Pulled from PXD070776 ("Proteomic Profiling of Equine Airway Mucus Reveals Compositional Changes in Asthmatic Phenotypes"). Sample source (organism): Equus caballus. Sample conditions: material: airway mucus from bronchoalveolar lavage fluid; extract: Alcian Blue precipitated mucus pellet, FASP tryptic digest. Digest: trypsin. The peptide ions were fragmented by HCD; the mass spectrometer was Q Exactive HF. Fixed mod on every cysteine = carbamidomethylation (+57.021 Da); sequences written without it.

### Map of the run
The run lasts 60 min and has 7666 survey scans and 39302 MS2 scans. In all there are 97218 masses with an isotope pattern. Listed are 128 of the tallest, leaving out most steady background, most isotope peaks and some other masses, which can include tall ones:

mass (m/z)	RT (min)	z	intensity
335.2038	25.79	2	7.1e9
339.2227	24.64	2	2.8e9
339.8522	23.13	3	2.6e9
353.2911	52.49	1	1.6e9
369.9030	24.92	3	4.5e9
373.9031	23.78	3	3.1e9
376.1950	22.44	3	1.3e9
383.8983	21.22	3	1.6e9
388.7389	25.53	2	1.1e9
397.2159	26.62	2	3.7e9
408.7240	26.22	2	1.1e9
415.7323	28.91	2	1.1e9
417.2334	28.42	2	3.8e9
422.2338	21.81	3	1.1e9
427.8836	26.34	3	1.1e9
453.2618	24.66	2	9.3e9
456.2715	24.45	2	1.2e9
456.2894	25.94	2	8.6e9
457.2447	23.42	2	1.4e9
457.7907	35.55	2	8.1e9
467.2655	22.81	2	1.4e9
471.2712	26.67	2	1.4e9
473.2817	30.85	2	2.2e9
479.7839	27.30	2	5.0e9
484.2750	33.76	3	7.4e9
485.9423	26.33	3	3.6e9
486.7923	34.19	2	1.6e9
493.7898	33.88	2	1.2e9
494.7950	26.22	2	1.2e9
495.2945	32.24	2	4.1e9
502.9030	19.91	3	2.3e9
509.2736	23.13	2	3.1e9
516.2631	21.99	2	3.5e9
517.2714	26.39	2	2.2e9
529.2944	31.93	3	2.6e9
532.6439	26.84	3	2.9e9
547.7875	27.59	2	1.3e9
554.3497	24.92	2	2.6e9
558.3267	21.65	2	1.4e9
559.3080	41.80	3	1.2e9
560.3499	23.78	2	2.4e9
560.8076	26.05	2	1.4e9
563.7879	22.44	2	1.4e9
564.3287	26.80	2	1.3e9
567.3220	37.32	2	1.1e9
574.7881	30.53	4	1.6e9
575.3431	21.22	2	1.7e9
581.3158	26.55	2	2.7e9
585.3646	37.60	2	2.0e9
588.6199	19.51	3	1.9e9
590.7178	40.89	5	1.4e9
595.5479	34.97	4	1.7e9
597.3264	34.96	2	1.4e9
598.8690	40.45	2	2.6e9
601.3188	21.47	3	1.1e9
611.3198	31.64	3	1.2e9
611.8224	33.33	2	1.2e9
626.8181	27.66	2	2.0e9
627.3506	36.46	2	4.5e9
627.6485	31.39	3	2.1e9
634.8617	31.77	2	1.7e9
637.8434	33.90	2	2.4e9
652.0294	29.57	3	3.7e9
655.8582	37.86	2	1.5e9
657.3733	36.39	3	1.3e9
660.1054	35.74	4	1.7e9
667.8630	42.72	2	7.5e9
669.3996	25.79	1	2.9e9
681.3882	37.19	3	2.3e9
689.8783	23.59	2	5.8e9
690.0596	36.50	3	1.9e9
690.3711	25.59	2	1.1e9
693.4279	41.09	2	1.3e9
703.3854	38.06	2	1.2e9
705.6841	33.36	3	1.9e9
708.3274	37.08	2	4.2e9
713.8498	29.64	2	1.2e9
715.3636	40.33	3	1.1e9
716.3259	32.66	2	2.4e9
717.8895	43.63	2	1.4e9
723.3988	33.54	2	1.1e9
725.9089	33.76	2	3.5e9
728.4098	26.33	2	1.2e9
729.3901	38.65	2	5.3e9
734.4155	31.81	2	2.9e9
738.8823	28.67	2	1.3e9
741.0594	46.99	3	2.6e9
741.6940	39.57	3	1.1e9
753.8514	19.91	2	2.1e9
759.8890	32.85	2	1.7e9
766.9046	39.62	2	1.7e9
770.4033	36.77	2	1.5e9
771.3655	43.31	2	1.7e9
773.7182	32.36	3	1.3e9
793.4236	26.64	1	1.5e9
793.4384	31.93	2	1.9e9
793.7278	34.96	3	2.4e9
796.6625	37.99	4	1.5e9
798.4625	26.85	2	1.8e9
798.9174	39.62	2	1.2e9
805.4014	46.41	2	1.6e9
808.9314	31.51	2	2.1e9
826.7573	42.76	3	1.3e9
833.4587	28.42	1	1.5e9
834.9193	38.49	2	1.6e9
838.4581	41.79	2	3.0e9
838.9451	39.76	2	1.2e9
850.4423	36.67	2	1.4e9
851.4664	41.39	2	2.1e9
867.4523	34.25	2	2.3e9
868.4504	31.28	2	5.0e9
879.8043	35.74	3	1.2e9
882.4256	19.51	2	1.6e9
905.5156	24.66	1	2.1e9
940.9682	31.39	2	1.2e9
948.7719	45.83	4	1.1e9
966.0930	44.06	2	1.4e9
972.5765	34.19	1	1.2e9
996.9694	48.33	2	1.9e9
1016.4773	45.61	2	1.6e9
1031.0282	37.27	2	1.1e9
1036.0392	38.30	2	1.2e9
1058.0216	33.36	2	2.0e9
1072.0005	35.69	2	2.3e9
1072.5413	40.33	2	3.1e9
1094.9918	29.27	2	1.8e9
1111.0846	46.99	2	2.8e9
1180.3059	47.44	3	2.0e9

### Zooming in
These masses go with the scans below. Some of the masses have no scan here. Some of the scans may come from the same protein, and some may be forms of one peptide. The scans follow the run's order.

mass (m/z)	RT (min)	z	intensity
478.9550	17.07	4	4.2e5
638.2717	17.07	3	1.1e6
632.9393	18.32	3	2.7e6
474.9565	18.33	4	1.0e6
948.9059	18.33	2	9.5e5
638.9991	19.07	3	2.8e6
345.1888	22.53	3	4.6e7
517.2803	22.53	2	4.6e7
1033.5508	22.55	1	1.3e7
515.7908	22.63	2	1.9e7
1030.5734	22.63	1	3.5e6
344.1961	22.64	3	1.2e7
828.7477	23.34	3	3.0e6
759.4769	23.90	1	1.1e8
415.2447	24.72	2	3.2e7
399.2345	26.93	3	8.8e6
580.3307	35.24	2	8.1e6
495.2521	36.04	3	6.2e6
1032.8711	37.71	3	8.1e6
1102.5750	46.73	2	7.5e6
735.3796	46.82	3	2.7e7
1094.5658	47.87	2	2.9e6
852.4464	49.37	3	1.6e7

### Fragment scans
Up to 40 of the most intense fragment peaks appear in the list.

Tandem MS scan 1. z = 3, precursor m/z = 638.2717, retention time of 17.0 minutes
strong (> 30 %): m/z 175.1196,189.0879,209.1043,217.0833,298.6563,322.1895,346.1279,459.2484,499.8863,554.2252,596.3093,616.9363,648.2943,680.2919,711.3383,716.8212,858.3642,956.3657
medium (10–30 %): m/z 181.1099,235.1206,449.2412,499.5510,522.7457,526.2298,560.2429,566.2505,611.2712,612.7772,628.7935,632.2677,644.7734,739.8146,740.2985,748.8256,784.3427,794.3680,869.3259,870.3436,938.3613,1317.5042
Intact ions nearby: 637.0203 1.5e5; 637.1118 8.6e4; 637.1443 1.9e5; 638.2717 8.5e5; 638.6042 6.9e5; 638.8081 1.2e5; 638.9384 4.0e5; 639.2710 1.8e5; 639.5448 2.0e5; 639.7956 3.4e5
Peak labels: 175.12 is y1 +R, 322.19 is y2 +F, 459.25 is y3 +H, 596.31 is y4 +H, 298.66 is y4^2, 711.34 is y5 +D, 858.36 is y6 +M(ox), 522.75 is y8^2 +SV, 644.77 is y10^2 +DE, 680.29 is y11^2 +A, 748.83 is y12^2 +H, 784.34 is y13^2 +A, 566.25 is y14^3 +E, 217.08 is b2 +SE, 346.13 is b3 +E, 554.23 is b5 +AH, 740.30 is b7 +AD, 869.33 is b8 +E, 956.37 is b9 +S, 1317.50 is b12 +VM(ox)D, 612.78 is y10-CH4SO^2, 648.29 is y11-CH4SO^2, 716.82 is y12-CH4SO^2, 739.81 is y12-H2O^2, 938.36 is b9-H2O, 189.09 is a2, 526.23 is a5, 616.94 is parent-CH4SO^3, 632.27 is parent-H2O^3, 181.11 is int AH-CO, 209.10 is int AH
Suggested sequence: SEEAHADESVM(ox)DHHFR
Conf.: 0.99

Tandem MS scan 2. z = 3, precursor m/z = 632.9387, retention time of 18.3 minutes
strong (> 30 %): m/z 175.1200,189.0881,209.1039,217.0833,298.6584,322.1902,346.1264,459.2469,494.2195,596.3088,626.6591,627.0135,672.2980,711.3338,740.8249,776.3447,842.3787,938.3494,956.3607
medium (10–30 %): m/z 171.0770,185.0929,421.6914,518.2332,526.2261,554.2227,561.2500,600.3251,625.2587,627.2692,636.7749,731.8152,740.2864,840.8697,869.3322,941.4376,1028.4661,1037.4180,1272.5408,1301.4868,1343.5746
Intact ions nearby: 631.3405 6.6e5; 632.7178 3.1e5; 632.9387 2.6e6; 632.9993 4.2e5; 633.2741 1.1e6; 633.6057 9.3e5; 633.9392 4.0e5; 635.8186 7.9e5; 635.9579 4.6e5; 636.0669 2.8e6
Relative to scan 1, this peptide measures about 16.00 Da lighter. The peaks in common include scan 1's b8, b9, y1, y2, y3, y4, y4^2 and y5. Shifted by that mass, divided by the ion's charge: that scan's b12 to 1301.49, y6 to 842.38, y10^2 to 636.77, y11^2 to 672.30, y12^2 to 740.82.
Peak labels: 175.12 is y1 +R, 322.19 is y2 +F, 459.25 is y3 +H, 596.31 is y4 +H, 298.66 is y4^2, 711.33 is y5 +D, 842.38 is y6 +M, 421.69 is y6^2, 941.44 is y7 +V, 1028.47 is y8 +S, 1272.54 is y10 +DE, 636.77 is y10^2, 1343.57 is y11 +A, 672.30 is y11^2, 740.82 is y12^2 +H, 776.34 is y13^2 +A, 840.87 is y14^2 +E, 217.08 is b2 +SE, 346.13 is b3 +E, 554.22 is b5 +AH, 625.26 is b6 +A, 740.29 is b7 +D, 869.33 is b8 +E, 956.36 is b9 +S, 1301.49 is b12 +VMD, 731.82 is y12-H2O^2, 938.35 is b9-H2O, 1037.42 is b10-H2O, 189.09 is a2, 526.23 is a5, 627.27 is parent-NH3^3, 209.10 is int AH
Suggested sequence: SEEAHADESVMDHHFR
Conf.: 0.99

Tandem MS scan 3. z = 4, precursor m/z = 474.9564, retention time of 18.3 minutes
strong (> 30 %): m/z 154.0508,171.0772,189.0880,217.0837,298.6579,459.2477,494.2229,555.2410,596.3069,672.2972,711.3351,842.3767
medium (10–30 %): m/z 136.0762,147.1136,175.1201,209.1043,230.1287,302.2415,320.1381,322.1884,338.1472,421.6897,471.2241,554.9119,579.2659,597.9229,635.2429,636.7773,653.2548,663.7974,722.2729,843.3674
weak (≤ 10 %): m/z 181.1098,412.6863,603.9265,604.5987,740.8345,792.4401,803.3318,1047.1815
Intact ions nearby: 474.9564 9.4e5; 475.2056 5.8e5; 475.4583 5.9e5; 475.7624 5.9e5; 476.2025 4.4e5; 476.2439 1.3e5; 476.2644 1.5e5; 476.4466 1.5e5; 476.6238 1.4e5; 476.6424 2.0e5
Same neutral mass as scan 2, at another charge and at about the same time. Shared peaks include that scan's y4, y4^2, y5, y6, y6^2, y10^2, y11^2 and y12^2.
Peak labels: 175.12 is y1 +R, 322.19 is y2 +F, 459.25 is y3 +H, 230.13 is y3^2, 596.31 is y4 +H, 298.66 is y4^2, 711.34 is y5 +D, 842.38 is y6 +M, 421.69 is y6^2, 471.22 is y7^2 +V, 579.27 is y9^2 +ES, 636.78 is y10^2 +D, 672.30 is y11^2 +A, 740.83 is y12^2 +H, 494.22 is y12^3, 603.93 is y15^3 +EEA, 217.08 is b2 +SE, 412.69 is y6-H2O^2, 722.27 is b7-H2O, 189.09 is a2, 181.11 is int AH-CO, 209.10 is int AH, 320.14 is int EAH-H2O, 338.15 is int EAH
Suggested sequence: SEEAHADESVMDHHFR
Conf.: 0.99

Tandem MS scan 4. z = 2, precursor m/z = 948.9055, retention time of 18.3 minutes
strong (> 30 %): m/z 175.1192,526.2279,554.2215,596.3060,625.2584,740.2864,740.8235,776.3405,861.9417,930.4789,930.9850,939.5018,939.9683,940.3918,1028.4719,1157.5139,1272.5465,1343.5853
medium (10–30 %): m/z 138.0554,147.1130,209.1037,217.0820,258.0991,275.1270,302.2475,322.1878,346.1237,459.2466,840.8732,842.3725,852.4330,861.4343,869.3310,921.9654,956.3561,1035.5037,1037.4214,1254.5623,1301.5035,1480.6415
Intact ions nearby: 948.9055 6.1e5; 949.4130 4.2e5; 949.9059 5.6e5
Same neutral mass as scan 3, in a different charge state and at about the same time. Recurring here: that scan's b2, y1, y2, y3, y4, y6 and y12^2.
Peak labels: 175.12 is y1 +R, 322.19 is y2 +F, 459.25 is y3 +H, 596.31 is y4 +H, 842.37 is y6 +MD, 1028.47 is y8 +SV, 1157.51 is y9 +E, 1272.55 is y10 +D, 1343.59 is y11 +A, 1480.64 is y12 +H, 740.82 is y12^2, 776.34 is y13^2 +A, 840.87 is y14^2 +E, 217.08 is b2 +SE, 346.12 is b3 +E, 554.22 is b5 +AH, 625.26 is b6 +A, 740.29 is b7 +D, 869.33 is b8 +E, 956.36 is b9 +S, 1301.50 is b12 +VMD, 1037.42 is b10-H2O, 526.23 is a5, 940.39 is parent-NH3^2, 209.10 is int AH, 275.13 is int HH
Suggested sequence: SEEAHADESVMDHHFR
Conf.: 0.99

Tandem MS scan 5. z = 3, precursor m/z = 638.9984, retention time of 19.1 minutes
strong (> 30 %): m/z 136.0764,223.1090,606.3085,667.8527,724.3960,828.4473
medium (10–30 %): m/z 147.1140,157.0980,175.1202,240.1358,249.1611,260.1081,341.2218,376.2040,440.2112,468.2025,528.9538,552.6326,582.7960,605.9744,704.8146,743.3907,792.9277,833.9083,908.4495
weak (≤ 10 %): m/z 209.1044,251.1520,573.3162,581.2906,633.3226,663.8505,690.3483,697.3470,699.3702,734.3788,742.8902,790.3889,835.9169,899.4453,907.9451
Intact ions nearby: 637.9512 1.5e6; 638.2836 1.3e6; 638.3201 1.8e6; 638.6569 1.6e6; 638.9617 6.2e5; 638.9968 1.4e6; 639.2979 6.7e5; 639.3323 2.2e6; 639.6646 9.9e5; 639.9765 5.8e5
Peak labels: 175.12 is y1 +R, 667.85 is y12^2, 724.40 is y13^2 +L, 792.93 is y14^2 +H, 528.95 is y14^3, 828.45 is y15^2 +A, 552.63 is y15^3, 908.45 is y16^2 +C, 605.97 is y16^3, 260.11 is b2 +VC, 468.20 is b4 +AH, 581.29 is b5 +L, 376.20 is b7^2 +GL, 582.80 is b11^2, 734.38 is y6-NH3, 899.45 is y16-H2O^2, 440.21 is a4, 633.32 is parent-NH3^3, 157.10 is int GV, 209.10 is int AH, 251.15 is int HL, 341.22 is int LGLG, 606.31 is y16^3 iso1
Suggested sequence: VCAHLGLGVQEPHRGER
Conf.: 0.99

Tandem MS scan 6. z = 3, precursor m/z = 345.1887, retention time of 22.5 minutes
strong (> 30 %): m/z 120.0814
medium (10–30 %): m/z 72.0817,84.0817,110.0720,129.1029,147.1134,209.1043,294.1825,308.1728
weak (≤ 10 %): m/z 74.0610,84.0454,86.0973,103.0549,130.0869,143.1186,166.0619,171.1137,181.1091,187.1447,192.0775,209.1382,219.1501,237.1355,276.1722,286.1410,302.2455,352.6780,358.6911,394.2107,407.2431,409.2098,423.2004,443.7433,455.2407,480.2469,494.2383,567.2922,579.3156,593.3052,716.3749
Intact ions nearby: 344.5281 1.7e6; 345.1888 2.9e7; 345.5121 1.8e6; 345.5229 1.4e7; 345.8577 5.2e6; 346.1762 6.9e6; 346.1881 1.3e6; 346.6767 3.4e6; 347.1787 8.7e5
Peak labels: 147.11 is y1 +K, 74.06 is y1^2, 294.18 is y2 +F, 409.21 is y3 +D, 480.25 is y4 +A, 579.32 is y5 +V, 716.37 is y6 +H, 358.69 is y6^2, 394.21 is y7^2 +A, 443.74 is y8^2 +V, 455.24 is b4, 129.10 is y1-H2O, 130.09 is y1-NH3, 276.17 is y2-H2O, 219.15 is a2, 143.12 is int VA-CO, 171.11 is int VA, 181.11 is int AH-CO, 209.10 is int AH, 209.14 is int HV-CO, 237.14 is int HV, 286.14 is int VAD, 308.17 is int VAH, 407.24 is int VAHV, 423.20 is int HVAD, 72.08 is V immonium, 84.08 is K-NH3 immonium, 110.07 is H immonium, 120.08 is F immonium
Suggested sequence: FVAHVADFK
Conf.: 0.99

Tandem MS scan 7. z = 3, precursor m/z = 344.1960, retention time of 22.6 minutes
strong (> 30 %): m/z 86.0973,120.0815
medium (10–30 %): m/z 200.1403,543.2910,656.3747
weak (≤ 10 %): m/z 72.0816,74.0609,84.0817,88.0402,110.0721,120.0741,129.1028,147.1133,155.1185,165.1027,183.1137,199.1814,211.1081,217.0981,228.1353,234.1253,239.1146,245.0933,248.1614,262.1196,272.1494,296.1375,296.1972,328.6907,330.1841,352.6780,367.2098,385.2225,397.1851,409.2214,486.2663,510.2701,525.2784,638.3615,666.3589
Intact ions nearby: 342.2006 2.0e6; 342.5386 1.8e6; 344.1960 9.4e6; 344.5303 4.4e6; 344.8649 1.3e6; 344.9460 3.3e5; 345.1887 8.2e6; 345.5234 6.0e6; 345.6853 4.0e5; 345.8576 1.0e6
Peak labels: 147.11 is y1 +K, 74.06 is y1^2, 248.16 is y2 +T, 385.22 is y3 +H, 486.27 is y4 +T, 543.29 is y5 +G, 272.15 is y5^2, 656.37 is y6 +L, 328.69 is y6^2, 262.12 is b2 +FN, 129.10 is y1-H2O, 367.21 is y3-H2O, 525.28 is y5-H2O, 638.36 is y6-H2O, 245.09 is b2-NH3, 234.13 is a2, 200.14 is int NI-CO, 228.14 is int NI, 239.11 is int TH, 296.14 is int GTH, 397.19 is int GTHT, 409.22 is int LGTH, 84.08 is K-NH3 immonium, 86.10 is L/I immonium, 110.07 is H immonium, 120.08 is F immonium
Suggested sequence: FNILGTHTK
Conf.: 0.99

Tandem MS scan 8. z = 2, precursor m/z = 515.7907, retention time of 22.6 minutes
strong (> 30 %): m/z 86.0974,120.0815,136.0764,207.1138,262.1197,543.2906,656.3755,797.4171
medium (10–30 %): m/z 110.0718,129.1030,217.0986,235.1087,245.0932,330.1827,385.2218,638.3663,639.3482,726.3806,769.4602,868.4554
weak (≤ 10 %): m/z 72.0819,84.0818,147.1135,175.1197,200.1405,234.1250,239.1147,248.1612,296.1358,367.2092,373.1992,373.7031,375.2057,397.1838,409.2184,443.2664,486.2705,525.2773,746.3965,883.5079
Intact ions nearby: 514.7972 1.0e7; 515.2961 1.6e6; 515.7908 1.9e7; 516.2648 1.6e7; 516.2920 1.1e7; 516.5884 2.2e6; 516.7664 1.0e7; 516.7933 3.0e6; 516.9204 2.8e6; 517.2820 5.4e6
Same neutral mass as scan 7, in a different charge state and at about the same time. The peaks in common include scan 7's b2, y1, y2, y3, y4, y5 and y6.
Peak labels: 147.11 is y1 +K, 248.16 is y2 +T, 385.22 is y3 +H, 486.27 is y4 +T, 543.29 is y5 +G, 656.38 is y6 +L, 769.46 is y7 +I, 883.51 is y8 +N, 262.12 is b2 +FN, 375.21 is b3 +I, 129.10 is y1-H2O, 367.21 is y3-H2O, 525.28 is y5-H2O, 638.37 is y6-H2O, 639.35 is y6-NH3, 245.09 is b2-NH3, 234.13 is a2, 239.11 is int TH, 296.14 is int GTH, 397.18 is int GTHT, 409.22 is int LGTH, 84.08 is K-NH3 immonium, 86.10 is L/I immonium, 110.07 is H immonium, 120.08 is F immonium
Suggested sequence: FNILGTHTK
Conf.: 0.99

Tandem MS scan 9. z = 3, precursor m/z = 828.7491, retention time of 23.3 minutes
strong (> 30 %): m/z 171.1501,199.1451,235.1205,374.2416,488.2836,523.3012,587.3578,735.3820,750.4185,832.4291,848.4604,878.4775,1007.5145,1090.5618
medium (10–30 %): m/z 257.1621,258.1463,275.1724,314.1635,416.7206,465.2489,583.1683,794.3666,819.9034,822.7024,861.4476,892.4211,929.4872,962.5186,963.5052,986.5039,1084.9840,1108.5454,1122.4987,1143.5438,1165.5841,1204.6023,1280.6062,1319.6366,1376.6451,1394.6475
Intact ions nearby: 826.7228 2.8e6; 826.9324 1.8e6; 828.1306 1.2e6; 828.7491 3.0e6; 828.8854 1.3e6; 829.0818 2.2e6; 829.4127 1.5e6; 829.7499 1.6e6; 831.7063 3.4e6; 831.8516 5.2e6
Peak labels: 275.17 is y2 +QK, 374.24 is y3 +V, 488.28 is y4 +N, 587.36 is y5 +V, 750.42 is y6 +Y, 878.48 is y7 +Q, 1007.51 is y8 +E, 1108.55 is y9 +T, 1165.58 is y10 +G, 1280.61 is y11 +D, 1394.65 is y12 +N, 1143.54 is y20^2, 199.15 is b2 +VV, 735.38 is b7, 848.46 is b8 +L, 962.52 is b9 +N, 1090.56 is b10 +Q, 1204.60 is b11 +N, 1319.64 is b12 +D, 1376.65 is b13 +G, 257.16 is y2-H2O, 258.15 is y2-NH3, 861.45 is y7-NH3, 1084.98 is y19-H2O^2, 171.15 is a2
Suggested sequence: VVVGEHNLNQNDGTEQYVNVQK
Conf.: 0.99

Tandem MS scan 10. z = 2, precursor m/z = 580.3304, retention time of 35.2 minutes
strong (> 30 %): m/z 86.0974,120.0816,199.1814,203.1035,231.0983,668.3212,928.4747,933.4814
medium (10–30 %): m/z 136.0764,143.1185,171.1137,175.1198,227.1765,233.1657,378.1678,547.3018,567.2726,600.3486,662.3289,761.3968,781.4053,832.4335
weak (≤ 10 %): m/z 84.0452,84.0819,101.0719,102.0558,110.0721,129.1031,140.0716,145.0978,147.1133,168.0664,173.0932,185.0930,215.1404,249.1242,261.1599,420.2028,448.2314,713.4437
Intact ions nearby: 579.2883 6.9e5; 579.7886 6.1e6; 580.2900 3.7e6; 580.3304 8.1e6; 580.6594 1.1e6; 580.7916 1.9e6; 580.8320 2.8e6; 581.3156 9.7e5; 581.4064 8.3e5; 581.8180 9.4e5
Peak labels: 175.12 is y1 +R, 448.23 is y3 +WS, 547.30 is y4 +V, 662.33 is y5 +D, 761.40 is y6 +V, 832.43 is y7 +A, 933.48 is y8 +T, 227.18 is b2 +LL, 199.18 is a2, 86.10 is L/I immonium
Suggested sequence: LLTAVDVWSR
Conf.: 0.99

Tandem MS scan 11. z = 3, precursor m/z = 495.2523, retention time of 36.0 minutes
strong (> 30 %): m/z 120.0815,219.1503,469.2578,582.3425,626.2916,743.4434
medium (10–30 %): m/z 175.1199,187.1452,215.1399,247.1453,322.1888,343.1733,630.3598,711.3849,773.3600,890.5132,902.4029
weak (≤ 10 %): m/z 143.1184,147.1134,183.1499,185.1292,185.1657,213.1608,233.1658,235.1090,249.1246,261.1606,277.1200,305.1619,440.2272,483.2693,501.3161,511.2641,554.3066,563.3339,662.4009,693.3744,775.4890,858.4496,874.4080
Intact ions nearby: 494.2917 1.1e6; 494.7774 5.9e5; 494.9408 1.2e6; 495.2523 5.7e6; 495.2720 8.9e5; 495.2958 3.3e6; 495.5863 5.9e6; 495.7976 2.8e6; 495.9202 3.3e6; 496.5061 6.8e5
Peak labels: 175.12 is y1 +R, 322.19 is y2 +F, 469.26 is y3 +F, 582.34 is y4 +L, 711.38 is y5 +E, 858.45 is y6 +F, 343.17 is b3 +ARD, 440.23 is b4 +P, 511.26 is b5 +A, 626.29 is b6 +D, 773.36 is b7 +F, 902.40 is b8 +E, 305.16 is y2-NH3, 693.37 is y5-H2O, 483.27 is a5, 874.41 is a8, 233.17 is int LF-CO, 249.12 is int FE-CO, 261.16 is int LF, 277.12 is int FE, 120.08 is F immonium
Suggested sequence: ARDPADFELFFR
Conf.: 0.99

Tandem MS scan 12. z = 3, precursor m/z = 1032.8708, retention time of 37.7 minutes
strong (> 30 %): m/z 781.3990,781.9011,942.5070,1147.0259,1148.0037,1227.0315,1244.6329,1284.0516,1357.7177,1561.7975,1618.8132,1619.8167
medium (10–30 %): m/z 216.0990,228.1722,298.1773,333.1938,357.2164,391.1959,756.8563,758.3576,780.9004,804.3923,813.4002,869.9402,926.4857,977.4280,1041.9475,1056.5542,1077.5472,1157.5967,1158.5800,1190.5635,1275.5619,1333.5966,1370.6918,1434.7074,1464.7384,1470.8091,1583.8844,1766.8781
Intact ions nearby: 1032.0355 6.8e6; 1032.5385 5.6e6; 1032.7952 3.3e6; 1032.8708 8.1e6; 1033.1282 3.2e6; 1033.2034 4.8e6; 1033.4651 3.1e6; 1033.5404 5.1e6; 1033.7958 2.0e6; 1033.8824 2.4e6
Peak labels: 333.19 is y2 +WK, 942.51 is y8, 1056.55 is y9 +N, 1157.60 is y10 +T, 1244.63 is y11 +S, 1357.72 is y12 +L, 1470.81 is y13 +I, 1583.88 is y14 +L, 1434.71 is y25^2, 228.17 is b2 +VK, 357.22 is b3 +E, 756.86 is b13^2, 813.40 is b14^2 +L, 869.94 is b15^2 +I, 926.49 is b16^2 +L, 1077.55 is b19^2 +STN, 804.39 is b14-H2O^2
Suggested sequence: VKEEEDLSLCAHTLILSTNPEAQALWK picked at isotope +1
Conf.: 0.90

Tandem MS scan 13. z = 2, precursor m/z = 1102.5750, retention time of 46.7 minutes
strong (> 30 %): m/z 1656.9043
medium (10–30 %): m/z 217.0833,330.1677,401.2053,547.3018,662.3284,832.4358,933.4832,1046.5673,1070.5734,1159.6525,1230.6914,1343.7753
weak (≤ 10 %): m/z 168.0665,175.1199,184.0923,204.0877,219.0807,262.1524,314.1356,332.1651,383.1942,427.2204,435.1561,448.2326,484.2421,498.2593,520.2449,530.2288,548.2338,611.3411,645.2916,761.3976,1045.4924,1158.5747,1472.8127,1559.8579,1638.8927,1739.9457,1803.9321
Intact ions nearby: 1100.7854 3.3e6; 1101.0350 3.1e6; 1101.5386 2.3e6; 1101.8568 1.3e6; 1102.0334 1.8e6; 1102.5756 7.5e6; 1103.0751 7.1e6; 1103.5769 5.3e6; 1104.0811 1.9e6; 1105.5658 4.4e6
Compared with scan 10, this peptide measures about 1044.49 Da heavier. Recurring here: scan 10's y1, y3, y4, y5, y6, y7 and y8.
Peak labels: 175.12 is y1 +R, 262.15 is y2 +S, 448.23 is y3 +W, 547.30 is y4 +V, 662.33 is y5 +D, 761.40 is y6 +V, 832.44 is y7 +A, 933.48 is y8 +T, 1046.57 is y9 +L, 1159.65 is y10 +L, 1230.69 is y11 +A, 1343.78 is y12 +L, 1472.81 is y13 +E, 1559.86 is y14 +S, 1656.90 is y15 +P, 1803.93 is y16 +M(ox), 217.08 is b2 +SE, 330.17 is b3 +L, 401.21 is b4 +A, 645.29 is b6 +M(ox)P, 1045.49 is b10, 1158.57 is b11 +L, 1638.89 is y15-H2O, 1739.95 is y16-CH4SO, 383.19 is b4-H2O, 484.24 is b5-CH4SO, 530.23 is b5-H2O, 1070.57 is parent-CH4SO^2, 219.08 is int AM(ox), 314.14 is int PSE, 332.17 is int LAM(ox), 427.22 is int PSEL, 498.26 is int PSELA, 611.34 is int PSELAL
Suggested sequence: SELAM(ox)PSELALLTAVDVWSR
Conf.: 0.99

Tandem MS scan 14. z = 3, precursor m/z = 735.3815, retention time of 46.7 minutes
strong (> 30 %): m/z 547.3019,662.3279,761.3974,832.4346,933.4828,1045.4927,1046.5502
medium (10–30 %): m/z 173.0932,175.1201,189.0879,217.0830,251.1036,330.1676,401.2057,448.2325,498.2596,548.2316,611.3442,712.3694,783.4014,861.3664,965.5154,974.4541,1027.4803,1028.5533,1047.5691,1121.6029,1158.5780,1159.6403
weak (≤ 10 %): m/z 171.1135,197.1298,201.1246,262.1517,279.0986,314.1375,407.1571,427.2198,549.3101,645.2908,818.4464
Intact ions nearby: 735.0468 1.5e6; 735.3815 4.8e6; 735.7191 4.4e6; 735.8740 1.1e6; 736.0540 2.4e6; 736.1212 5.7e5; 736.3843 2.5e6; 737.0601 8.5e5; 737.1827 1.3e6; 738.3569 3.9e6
Same neutral mass as scan 13, at another charge and at about the same time. Shared peaks include that scan's y1, y2, y3, y4, y5, y6, y7 and y8.
Peak labels: 175.12 is y1 +R, 262.15 is y2 +S, 448.23 is y3 +W, 547.30 is y4 +V, 662.33 is y5 +D, 761.40 is y6 +V, 832.43 is y7 +A, 933.48 is y8 +T, 217.08 is b2 +SE, 330.17 is b3 +L, 401.21 is b4 +A, 645.29 is b6 +M(ox)P, 861.37 is b8 +SE, 974.45 is b9 +L, 1045.49 is b10 +A, 1158.58 is b11 +L, 1028.55 is y9-H2O, 1027.48 is b10-H2O, 189.09 is a2, 171.11 is int AV, 173.09 is int TA, 314.14 is int PSE, 427.22 is int PSEL, 498.26 is int PSELA, 611.34 is int PSELAL
Suggested sequence: SELAM(ox)PSELALLTAVDVWSR
Conf.: 0.99
Looks chimeric with: DYAGVFMDAGLALK (2+), giving 279.10 is b2, 407.16 is b4, 818.45 is y8, 965.52 is y9, 1121.60 is y11

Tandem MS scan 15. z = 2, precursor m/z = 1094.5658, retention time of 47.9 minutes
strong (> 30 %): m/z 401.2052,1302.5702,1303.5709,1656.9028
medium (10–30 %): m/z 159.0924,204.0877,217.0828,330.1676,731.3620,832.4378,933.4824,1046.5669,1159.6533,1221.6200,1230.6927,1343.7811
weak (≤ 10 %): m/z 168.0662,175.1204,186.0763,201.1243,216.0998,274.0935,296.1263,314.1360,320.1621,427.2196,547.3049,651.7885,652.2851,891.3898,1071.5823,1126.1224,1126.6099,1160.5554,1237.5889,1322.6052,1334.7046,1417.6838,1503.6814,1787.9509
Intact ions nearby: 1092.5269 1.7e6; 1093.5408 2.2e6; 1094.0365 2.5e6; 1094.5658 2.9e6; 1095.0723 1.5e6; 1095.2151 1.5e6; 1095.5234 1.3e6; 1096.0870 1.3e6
Compared with scan 14, the neutral mass is about 16.01 Da lighter. Shared peaks include scan 14's b2, b3, b4, y1, y4, y7 and y8.
Peak labels: 175.12 is y1 +R, 547.30 is y4 +VWS, 832.44 is y7 +AVD, 933.48 is y8 +T, 1046.57 is y9 +L, 1159.65 is y10 +L, 1230.69 is y11 +A, 1343.78 is y12 +L, 1656.90 is y15 +PSE, 1787.95 is y16 +M, 217.08 is b2 +SE, 330.17 is b3 +L, 401.21 is b4 +A, 296.13 is int PSE-H2O, 314.14 is int PSE, 427.22 is int PSEL, 159.09 is W immonium
Suggested sequence: SELAMPSELALLTAVDVWSR
Conf.: 0.90

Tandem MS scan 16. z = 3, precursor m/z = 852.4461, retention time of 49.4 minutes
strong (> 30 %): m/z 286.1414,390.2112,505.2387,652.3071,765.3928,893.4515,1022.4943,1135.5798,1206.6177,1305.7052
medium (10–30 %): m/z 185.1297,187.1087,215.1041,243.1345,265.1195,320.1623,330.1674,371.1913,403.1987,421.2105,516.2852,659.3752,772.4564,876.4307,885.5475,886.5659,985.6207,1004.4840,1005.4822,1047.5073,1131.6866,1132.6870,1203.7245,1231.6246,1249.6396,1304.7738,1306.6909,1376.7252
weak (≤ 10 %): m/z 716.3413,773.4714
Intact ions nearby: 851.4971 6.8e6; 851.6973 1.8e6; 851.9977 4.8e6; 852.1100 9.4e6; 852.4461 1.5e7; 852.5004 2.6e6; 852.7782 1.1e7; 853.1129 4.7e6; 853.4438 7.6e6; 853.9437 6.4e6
Peak labels: 390.21 is y3 +SQR, 505.24 is y4 +D, 652.31 is y5 +F, 765.39 is y6 +I, 893.45 is y7 +Q, 1022.49 is y8 +E, 1135.58 is y9 +L, 1206.62 is y10 +A, 1376.73 is y12 +AV, 320.16 is b3 +GVY, 421.21 is b4 +T, 1249.64 is b12, 876.43 is y7-NH3, 1004.48 is y8-H2O, 403.20 is b4-H2O, 516.29 is b5-H2O, 1047.51 is b10-H2O, 1231.62 is b12-H2O, 185.13 is int LA, 243.13 is int EL, 265.12 is int YT, 330.17 is int TLD, 371.19 is int LEQ, 1005.48 is y8-H2O iso1
Suggested sequence: GVYTLDLSSELAVALEQIFDSQR picked at isotope +1
Conf.: 0.99

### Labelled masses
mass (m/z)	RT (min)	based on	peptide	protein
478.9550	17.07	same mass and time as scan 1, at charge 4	SEEAHADESVM(ox)DHHFR	SERBP1
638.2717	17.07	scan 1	SEEAHADESVM(ox)DHHFR	SERBP1
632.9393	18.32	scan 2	SEEAHADESVMDHHFR	SERBP1
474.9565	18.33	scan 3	SEEAHADESVMDHHFR	SERBP1
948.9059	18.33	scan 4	SEEAHADESVMDHHFR	SERBP1
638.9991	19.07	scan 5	VCAHLGLGVQEPHRGER	NAPRT
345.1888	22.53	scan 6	FVAHVADFK	LGALS3BP
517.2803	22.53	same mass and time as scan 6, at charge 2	FVAHVADFK	LGALS3BP
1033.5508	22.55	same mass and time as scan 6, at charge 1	FVAHVADFK	LGALS3BP
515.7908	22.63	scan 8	FNILGTHTK	STAT1
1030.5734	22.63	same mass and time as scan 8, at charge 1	FNILGTHTK	STAT1
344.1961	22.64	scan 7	FNILGTHTK	STAT1
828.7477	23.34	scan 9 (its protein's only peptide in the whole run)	VVVGEHNLNQNDGTEQYVNVQK	CELA1 (rests on one peptide)
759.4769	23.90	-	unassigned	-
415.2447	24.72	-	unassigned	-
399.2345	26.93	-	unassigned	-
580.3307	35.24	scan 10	LLTAVDVWSR	LGALS3BP
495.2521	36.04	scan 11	ARDPADFELFFR	NAPRT
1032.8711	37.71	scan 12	VKEEEDLSLCAHTLILSTNPEAQALWK picked at isotope +1	LGALS3BP
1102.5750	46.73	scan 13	SELAM(ox)PSELALLTAVDVWSR	LGALS3BP
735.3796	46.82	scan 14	SELAM(ox)PSELALLTAVDVWSR	LGALS3BP
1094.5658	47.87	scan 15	SELAMPSELALLTAVDVWSR	LGALS3BP
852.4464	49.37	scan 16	GVYTLDLSSELAVALEQIFDSQR picked at isotope +1	LGALS3BP

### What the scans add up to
- Scans 5 and 11: 2 peptides of Nicotinate phosphoribosyltransferase (NAPRT, F7CTR2). These scans cover residues 11-22 and 229-245 of its 492 residues.
- Scans 6, 10, 12, 13, 14, 15 and 16: 5 peptides of Galectin-3-binding protein (LGALS3BP, A0A3Q2I8H8). These scans cover residues 129-151, 161-187, 311-330 and 512-520 of its 567 residues.